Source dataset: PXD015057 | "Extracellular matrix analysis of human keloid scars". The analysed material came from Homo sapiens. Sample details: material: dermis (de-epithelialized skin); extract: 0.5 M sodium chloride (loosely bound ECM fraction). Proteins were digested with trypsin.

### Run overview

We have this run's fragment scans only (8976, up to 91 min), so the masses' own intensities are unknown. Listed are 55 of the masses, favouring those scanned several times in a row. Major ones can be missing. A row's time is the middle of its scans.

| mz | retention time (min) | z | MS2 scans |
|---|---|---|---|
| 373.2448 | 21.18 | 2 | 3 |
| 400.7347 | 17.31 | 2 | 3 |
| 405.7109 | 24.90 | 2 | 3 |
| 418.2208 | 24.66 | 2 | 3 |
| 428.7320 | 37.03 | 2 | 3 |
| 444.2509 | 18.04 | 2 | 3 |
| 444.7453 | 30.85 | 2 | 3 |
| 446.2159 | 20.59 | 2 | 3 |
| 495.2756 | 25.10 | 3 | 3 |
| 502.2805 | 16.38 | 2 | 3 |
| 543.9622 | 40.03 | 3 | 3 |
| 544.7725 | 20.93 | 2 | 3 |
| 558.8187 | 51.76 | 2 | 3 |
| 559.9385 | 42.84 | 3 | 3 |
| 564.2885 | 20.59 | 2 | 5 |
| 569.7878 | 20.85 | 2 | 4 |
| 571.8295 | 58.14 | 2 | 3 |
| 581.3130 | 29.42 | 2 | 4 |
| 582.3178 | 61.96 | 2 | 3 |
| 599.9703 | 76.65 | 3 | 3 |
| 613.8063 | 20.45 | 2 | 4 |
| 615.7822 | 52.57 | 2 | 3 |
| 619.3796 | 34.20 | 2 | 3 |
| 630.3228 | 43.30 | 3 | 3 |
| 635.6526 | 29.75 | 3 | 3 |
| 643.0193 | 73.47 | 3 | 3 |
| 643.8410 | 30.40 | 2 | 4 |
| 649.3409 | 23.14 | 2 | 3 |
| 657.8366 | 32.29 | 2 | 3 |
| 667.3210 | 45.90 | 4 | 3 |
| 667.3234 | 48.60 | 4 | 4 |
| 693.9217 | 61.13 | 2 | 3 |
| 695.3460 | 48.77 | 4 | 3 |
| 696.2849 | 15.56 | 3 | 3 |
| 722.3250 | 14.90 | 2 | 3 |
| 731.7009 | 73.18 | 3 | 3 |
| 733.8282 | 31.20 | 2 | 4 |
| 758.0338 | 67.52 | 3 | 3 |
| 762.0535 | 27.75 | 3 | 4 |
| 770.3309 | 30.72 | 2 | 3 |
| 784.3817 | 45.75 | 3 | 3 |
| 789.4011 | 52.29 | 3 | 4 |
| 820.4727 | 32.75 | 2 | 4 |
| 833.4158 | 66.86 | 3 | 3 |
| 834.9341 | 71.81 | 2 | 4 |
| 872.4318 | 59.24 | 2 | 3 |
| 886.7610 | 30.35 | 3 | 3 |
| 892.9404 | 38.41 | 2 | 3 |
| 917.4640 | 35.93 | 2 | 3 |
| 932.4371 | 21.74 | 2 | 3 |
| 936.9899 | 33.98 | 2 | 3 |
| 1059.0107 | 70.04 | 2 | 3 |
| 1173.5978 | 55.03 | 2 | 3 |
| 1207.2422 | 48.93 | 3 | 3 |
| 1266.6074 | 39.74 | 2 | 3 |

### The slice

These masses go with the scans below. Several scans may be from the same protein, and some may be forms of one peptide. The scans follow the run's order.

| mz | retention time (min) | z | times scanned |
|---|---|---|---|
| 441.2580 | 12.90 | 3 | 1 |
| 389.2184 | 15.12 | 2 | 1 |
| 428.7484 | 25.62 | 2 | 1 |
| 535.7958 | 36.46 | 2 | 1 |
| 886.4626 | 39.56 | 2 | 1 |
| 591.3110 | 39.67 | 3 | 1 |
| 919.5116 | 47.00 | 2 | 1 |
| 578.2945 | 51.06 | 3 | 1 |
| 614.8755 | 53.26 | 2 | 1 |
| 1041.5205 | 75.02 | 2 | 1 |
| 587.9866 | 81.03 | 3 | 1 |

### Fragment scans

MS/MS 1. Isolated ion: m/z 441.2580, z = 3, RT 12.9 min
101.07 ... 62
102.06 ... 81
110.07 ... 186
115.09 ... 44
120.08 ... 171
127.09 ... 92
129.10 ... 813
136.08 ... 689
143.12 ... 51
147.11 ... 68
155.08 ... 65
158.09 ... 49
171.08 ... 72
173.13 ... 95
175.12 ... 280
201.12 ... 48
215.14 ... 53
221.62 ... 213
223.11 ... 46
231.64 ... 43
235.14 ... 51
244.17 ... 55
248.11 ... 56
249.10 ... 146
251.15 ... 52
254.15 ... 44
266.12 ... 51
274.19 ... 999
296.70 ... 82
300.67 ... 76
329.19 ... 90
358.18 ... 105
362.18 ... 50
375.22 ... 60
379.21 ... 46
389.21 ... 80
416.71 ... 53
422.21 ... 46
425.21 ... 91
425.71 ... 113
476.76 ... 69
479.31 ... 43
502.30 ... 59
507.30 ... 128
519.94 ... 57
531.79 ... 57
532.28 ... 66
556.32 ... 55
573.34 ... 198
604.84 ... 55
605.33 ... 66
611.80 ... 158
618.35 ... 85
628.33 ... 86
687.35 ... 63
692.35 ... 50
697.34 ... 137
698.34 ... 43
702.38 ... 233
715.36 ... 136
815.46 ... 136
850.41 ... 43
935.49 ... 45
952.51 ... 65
Possible peptides: {"LKQHIEAIDVR": "99%"}
Source protein: Apolipoprotein B-100 (APOB, P04114)
Identified fragments:
101.07	Imm-Q
102.06	Imm-E
110.07	Imm-H
158.09	y1-NH3
175.12	y1
254.15	b4++
274.19	y2
375.22	b6++
379.21	internal QHI
389.21	y3
476.76	y8++
479.31	a4
502.30	y4
507.30	b4
531.79	y9-H2O++
532.28	y9-NH3++
573.34	y5
604.84	y10++
702.38	y6
815.46	y7
935.49	y8-NH3

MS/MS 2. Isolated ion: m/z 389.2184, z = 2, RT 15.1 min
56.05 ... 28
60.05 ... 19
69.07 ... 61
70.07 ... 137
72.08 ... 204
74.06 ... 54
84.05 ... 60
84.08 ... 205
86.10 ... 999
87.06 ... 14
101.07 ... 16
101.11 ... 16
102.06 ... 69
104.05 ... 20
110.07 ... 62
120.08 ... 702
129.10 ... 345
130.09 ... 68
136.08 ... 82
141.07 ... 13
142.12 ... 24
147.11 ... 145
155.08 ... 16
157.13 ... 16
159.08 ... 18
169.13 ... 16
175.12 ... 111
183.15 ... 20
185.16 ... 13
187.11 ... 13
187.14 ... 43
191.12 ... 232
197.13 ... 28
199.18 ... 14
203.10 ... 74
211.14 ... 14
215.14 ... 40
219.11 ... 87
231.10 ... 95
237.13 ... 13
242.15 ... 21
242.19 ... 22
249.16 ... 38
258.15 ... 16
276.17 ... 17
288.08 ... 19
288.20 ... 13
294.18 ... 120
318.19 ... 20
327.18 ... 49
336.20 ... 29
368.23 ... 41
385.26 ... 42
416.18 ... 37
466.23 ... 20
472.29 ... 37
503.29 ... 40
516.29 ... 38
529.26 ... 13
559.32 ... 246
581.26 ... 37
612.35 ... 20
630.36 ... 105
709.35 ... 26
Possible peptides: {"FASSPLR": "90%"}
Source protein: Protein transport protein Sec31A (SEC31A, O94979)
Identified fragments:
60.05	Imm-S
70.07	Imm-P
86.10	Imm-L/I
120.08	Imm-F
141.07	internal AS-H2O
159.08	internal AS
175.12	y1
183.15	internal PL-CO
191.12	a2
211.14	internal PL
219.11	b2
288.20	y2
368.23	y3-NH3
385.26	y3
472.29	y4
559.32	y5
612.35	y6-H2O
630.36	y6

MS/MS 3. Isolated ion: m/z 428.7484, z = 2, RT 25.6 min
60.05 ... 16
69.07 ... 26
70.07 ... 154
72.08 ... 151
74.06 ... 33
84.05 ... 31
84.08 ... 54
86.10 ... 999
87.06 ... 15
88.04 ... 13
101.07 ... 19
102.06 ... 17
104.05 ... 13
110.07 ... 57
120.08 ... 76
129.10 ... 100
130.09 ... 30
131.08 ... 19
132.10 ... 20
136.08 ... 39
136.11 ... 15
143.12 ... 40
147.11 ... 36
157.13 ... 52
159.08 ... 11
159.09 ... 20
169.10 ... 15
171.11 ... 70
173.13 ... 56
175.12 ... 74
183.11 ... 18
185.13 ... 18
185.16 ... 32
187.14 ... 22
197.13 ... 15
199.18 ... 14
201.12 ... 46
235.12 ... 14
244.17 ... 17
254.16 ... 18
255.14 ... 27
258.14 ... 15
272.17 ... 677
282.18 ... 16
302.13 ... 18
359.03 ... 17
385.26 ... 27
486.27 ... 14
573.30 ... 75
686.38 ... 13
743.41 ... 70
Possible peptides: {"LGAETLPR": "98%"}
Source protein: Cardiotrophin-like cytokine factor 1 (CLCF1, Q9UBD9)
Identified fragments:
70.07	Imm-P
74.06	Imm-T
84.05	Imm-E-H2O
86.10	Imm-L/I
102.06	Imm-E
143.12	a2
171.11	b2
175.12	y1
254.16	y2-H2O
255.14	y2-NH3
272.17	y2
302.13	internal AET
385.26	y3
686.38	y6
743.41	y7

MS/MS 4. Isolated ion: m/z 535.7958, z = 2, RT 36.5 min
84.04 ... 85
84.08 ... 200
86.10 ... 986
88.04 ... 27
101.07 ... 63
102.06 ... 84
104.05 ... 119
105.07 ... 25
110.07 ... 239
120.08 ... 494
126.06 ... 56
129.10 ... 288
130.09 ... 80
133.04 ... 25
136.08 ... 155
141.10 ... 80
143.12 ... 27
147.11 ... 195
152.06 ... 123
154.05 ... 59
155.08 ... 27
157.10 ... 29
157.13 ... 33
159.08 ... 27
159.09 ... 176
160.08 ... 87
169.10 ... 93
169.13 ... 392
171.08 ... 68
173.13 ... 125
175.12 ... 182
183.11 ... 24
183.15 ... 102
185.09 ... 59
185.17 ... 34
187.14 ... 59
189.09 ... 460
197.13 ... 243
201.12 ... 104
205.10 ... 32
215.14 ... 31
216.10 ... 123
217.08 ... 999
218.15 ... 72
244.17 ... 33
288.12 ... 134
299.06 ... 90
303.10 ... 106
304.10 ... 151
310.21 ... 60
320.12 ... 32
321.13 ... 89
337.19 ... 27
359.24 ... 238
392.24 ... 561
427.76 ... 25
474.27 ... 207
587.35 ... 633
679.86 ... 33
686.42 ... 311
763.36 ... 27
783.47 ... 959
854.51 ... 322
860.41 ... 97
Possible peptides: {"SEVPAIDLAR": "99%"}
Source protein: Pancreatic secretory granule membrane major glycoprotein GP2 (GP2, P55259)
Identified fragments:
84.04	Imm-E-H2O
86.10	Imm-L/I
88.04	Imm-D
102.06	Imm-E
175.12	y1
189.09	a2
217.08	b2
359.24	y3
427.76	y8++
474.27	y4
587.35	y5
854.51	y8

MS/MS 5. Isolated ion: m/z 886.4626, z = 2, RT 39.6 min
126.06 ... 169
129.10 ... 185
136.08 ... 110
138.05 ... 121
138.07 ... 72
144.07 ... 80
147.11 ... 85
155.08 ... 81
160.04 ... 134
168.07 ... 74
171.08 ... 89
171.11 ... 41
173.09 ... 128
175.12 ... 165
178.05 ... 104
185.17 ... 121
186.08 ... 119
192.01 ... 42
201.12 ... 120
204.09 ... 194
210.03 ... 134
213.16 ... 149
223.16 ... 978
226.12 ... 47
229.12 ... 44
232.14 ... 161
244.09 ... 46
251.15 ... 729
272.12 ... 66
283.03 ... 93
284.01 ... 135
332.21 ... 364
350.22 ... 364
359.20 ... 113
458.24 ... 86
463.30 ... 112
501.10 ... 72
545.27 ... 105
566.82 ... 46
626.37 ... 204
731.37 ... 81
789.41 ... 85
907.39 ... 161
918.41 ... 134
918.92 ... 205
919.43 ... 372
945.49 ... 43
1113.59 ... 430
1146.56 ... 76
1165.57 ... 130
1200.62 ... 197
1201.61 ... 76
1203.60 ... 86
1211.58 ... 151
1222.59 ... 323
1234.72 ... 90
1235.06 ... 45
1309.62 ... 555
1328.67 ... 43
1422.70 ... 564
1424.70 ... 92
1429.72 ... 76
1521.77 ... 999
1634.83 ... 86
Possible peptides: {"HIVLSGGSTMYPGLPSR": "99%"}
Source protein: Actin-related protein 2 (ACTR2, P61160)
Identified fragments:
136.08	Imm-Y
155.08	internal PG
171.11	internal GL
175.12	y1
185.17	internal IV-CO
201.12	internal LS
213.16	internal IV
223.16	a2
251.15	b2
332.21	b3-H2O
350.22	b3
359.20	y3
463.30	b4
626.37	y6
1146.56	b11
1165.57	y11
1222.59	y12
1309.62	y13
1422.70	y14
1521.77	y15

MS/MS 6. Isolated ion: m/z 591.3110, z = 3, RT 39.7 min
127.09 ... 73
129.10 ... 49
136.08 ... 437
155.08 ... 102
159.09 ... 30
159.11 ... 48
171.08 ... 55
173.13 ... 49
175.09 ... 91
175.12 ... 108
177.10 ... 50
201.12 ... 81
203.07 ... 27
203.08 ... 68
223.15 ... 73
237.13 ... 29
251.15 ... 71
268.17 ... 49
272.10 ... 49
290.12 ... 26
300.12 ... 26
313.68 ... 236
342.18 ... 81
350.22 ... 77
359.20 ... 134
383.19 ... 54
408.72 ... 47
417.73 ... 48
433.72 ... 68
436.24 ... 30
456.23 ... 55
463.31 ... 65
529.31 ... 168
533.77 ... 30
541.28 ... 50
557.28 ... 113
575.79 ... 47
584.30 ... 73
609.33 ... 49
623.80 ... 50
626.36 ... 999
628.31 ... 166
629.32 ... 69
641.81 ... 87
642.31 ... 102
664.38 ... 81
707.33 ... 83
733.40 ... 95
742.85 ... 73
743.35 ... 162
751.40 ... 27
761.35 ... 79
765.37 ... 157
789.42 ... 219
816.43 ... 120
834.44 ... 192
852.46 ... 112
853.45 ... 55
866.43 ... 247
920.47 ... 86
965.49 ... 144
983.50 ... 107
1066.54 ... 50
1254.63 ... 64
The same neutral mass as scan 5, in a different charge state and at about the same time. Recurring here: scan 5's b2, b3, b4, y1, y3 and y6.
Possible peptides: {"HIVLSGGSTMYPGLPSR": "99%"}
Source protein: Actin-related protein 2 (ACTR2, P61160)
Identified fragments:
127.09	internal PG-CO
136.08	Imm-Y
155.08	internal PG
173.13	internal LS-CO
175.12	y1
201.12	internal LS
223.15	a2
251.15	b2
268.17	internal PGL
313.68	y6++
342.18	y3-NH3
350.22	b3
359.20	y3
417.73	b9-H2O++
463.31	b4
529.31	y5
609.33	y6-NH3
626.36	y6
641.81	b13-H2O++
664.38	b7
733.40	b8-H2O
751.40	b8
789.42	y7
834.44	b9-H2O
852.46	b9
920.47	y8
965.49	b10-H2O
983.50	b10
Looks chimeric with: MASVGLSDIAMDTTVTHATSHGR [z=4] - b2 203.08, b3 290.12, y4 456.23, y5 557.28, b8 761.35, y7 765.37, y8 866.43, y10 1066.54

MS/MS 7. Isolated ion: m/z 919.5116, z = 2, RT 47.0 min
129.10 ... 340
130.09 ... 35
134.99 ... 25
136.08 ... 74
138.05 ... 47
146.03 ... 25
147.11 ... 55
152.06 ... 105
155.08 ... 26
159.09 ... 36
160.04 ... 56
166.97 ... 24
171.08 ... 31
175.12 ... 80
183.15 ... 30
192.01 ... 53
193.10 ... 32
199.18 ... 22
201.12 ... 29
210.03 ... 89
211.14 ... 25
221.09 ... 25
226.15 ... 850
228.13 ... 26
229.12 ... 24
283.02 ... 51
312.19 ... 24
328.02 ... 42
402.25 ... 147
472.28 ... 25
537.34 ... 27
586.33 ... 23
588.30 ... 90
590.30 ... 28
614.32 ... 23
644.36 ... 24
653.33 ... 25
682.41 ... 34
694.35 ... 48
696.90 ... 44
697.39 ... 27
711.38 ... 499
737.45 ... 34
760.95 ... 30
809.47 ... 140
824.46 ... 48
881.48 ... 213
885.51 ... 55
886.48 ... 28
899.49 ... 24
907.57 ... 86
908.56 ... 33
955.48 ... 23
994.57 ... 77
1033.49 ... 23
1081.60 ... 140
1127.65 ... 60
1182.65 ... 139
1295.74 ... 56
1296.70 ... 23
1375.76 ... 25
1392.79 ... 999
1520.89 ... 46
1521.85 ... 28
Possible peptides: {"GYPKPLTSLGLPPDVQR": "99%"}
Source protein: 72 kDa type IV collagenase (MMP2, P08253)
Identified fragments:
136.08	Imm-Y
175.12	y1
183.15	internal PL-CO
193.10	a2
201.12	internal SL
211.14	internal PL
221.09	b2
226.15	internal PK
228.13	internal VQ
312.19	internal PLT
402.25	y3
537.34	internal PKPLT
694.35	y6-NH3
696.90	y13++
711.38	y6
760.95	y14++
809.47	y15++
824.46	y7
881.48	y8
994.57	y9
1081.60	y10
1127.65	b11
1182.65	y11
1295.74	y12
1375.76	y13-NH3
1392.79	y13
1520.89	y14

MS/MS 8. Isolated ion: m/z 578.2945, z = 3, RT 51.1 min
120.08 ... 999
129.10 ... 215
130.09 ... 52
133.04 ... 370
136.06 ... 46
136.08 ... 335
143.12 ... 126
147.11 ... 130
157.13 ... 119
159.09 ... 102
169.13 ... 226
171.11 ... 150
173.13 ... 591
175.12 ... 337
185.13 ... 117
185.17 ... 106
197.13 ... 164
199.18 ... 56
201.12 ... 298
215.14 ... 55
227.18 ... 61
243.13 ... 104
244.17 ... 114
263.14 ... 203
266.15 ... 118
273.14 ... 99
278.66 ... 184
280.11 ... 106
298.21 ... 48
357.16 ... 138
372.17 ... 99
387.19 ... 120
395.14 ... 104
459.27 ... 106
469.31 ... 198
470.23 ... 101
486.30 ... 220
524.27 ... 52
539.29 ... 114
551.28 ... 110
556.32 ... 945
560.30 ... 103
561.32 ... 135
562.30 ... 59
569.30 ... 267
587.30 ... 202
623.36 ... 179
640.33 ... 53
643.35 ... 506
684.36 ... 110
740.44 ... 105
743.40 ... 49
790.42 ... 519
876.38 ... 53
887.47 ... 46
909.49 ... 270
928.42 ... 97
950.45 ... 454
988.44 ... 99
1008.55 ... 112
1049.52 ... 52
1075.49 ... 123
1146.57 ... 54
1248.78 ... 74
Possible peptides: {"LGTDTVPVC[Carbamidomethyl]FSPANVR": "99%"}
Source protein: Leucine-rich repeat-containing protein 15 (LRRC15, Q8TF66)
Identified fragments:
120.08	Imm-F
133.04	Imm-C(cam)
143.12	a2
169.13	internal VP-CO
171.11	b2
173.13	internal TV-CO
175.12	y1
197.13	internal VP
201.12	internal TV
244.17	a3
278.66	y5++
387.19	b4
395.14	internal C[Carbamidomethyl]FS
459.27	y4
470.23	b5-H2O
539.29	y5-NH3
556.32	y5
569.30	b6-H2O
587.30	b6
643.35	y6
684.36	b7
790.42	y7
950.45	y8
1049.52	y9
1146.57	y10

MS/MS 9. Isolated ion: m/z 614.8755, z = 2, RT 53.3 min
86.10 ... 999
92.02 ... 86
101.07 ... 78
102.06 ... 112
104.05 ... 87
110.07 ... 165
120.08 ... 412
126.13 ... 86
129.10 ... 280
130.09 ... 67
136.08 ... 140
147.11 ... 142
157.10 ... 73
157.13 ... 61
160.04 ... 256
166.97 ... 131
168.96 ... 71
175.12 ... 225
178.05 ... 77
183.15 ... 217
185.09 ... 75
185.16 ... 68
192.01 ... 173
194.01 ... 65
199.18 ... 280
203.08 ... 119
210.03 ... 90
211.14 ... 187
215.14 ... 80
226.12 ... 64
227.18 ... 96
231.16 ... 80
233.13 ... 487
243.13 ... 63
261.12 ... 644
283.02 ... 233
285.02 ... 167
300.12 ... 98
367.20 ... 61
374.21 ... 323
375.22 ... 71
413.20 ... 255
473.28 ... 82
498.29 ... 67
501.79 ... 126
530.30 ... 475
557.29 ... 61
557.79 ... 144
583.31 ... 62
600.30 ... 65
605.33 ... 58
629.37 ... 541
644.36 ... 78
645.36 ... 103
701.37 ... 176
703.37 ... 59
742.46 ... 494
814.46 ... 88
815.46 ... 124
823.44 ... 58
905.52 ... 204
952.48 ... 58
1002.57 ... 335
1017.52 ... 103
Possible peptides: {"LLPYIVGVAQR": "99%"}
Source protein: Collagen alpha-3(VI) chain (COL6A3, P12111)
Identified fragments:
86.10	Imm-L/I
101.07	Imm-Q
136.08	Imm-Y
175.12	y1
199.18	a2
227.18	b2
374.21	internal LPY
473.28	y4
501.79	y9++
530.30	y5
629.37	y6
742.46	y7
905.52	y8
1002.57	y9

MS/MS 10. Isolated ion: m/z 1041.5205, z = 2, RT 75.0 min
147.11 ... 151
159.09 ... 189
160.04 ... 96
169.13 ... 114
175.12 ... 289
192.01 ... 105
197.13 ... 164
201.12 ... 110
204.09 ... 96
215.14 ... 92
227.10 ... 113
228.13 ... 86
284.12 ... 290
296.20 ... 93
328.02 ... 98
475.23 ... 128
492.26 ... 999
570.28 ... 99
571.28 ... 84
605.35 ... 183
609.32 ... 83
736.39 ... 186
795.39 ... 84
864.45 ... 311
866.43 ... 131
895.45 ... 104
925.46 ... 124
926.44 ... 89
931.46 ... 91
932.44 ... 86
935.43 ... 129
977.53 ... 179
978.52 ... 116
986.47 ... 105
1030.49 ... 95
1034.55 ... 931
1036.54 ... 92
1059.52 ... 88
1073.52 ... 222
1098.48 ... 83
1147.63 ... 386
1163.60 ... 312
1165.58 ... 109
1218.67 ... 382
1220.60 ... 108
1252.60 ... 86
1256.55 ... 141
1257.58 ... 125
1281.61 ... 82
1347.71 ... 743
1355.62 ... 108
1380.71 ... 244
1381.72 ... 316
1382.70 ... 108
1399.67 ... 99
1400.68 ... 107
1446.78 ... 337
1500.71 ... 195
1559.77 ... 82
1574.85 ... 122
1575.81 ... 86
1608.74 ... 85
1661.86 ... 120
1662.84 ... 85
Possible peptides: {"AMN[Deamidated]TSQVEALGIQMLPGYR via the M+2 peak": "50%", "AMNTSQVEALGIQMLPGYR via the M+3 peak": "35%", "something else": "15%"}
The 1 Da shift has two readings: isotope or deamidation.
Source protein: Procollagen galactosyltransferase 1 (COLGALT1, Q8NBJ5)
Identified fragments, assuming the first:
175.12	y1
228.13	internal QV
475.23	y4-NH3
492.26	y4
605.35	y5
736.39	y6
864.45	y7
977.53	y8
1034.55	y9
1147.63	y10
1218.67	y11
1347.71	y12
1446.78	y13
1574.85	y14
1661.86	y15

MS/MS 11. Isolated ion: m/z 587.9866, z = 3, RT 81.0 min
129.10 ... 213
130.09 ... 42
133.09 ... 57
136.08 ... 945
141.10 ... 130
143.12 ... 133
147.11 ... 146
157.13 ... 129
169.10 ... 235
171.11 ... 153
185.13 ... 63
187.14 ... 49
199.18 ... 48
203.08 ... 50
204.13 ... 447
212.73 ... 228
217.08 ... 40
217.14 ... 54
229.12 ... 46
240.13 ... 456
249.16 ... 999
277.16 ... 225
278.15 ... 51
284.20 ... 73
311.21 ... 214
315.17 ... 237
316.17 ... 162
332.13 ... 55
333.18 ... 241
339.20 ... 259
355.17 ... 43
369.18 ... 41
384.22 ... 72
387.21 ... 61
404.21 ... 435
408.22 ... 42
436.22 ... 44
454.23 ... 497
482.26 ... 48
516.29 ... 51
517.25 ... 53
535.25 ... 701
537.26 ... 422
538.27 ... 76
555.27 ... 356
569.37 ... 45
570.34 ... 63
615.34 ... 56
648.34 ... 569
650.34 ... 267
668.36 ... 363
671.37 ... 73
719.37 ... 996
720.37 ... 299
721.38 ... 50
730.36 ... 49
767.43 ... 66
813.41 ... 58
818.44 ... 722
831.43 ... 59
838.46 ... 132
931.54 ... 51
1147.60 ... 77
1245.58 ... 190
Possible peptides: {"LYPAAVDTIVAIMAEGK": "99%"}
Source protein: Malignant T-cell-amplified sequence 1 (MCTS1, Q9ULC4)
Identified fragments:
129.10	y1-H2O
130.09	y1-NH3
136.08	Imm-Y
141.10	internal PA-CO
143.12	internal AV-CO
147.11	y1
157.13	internal AI-CO
169.10	internal PA
171.11	internal AV
185.13	internal AI
203.08	internal MA
204.13	y2
217.08	internal DT
240.13	internal PAA
249.16	a2
277.16	b2
284.20	internal IVA
315.17	y3-H2O
316.17	internal AIM
332.13	internal MAE
333.18	y3
339.20	internal PAAV
387.21	internal AIMA
404.21	y4
454.23	internal PAAVD
516.29	b5
517.25	y5-H2O
535.25	y5
555.27	internal PAAVDT
615.34	b6
648.34	y6
650.34	y13-H2O++
719.37	y7
730.36	b7
813.41	b8-H2O
818.44	y8
831.43	b8
931.54	y9
1147.60	y11

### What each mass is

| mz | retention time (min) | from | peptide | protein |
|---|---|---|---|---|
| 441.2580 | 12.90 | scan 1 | LKQHIEAIDVR | APOB |
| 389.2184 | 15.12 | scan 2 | FASSPLR | SEC31A |
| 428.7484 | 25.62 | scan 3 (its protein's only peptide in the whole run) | LGAETLPR | CLCF1 (rests on one peptide) |
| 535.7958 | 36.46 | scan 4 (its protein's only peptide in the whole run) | SEVPAIDLAR | GP2 (rests on one peptide) |
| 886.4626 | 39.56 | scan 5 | HIVLSGGSTMYPGLPSR | ACTR2 |
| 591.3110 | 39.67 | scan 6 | HIVLSGGSTMYPGLPSR | ACTR2 |
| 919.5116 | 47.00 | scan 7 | GYPKPLTSLGLPPDVQR | MMP2 |
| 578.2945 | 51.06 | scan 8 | LGTDTVPVC[Carbamidomethyl]FSPANVR | LRRC15 |
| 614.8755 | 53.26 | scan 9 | LLPYIVGVAQR | COL6A3 |
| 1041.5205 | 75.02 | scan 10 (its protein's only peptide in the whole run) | AMN[Deamidated]TSQVEALGIQMLPGYR via the M+2 peak (uncertain) | COLGALT1 (rests on one peptide) |
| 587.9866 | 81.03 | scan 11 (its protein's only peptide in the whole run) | LYPAAVDTIVAIMAEGK | MCTS1 (rests on one peptide) |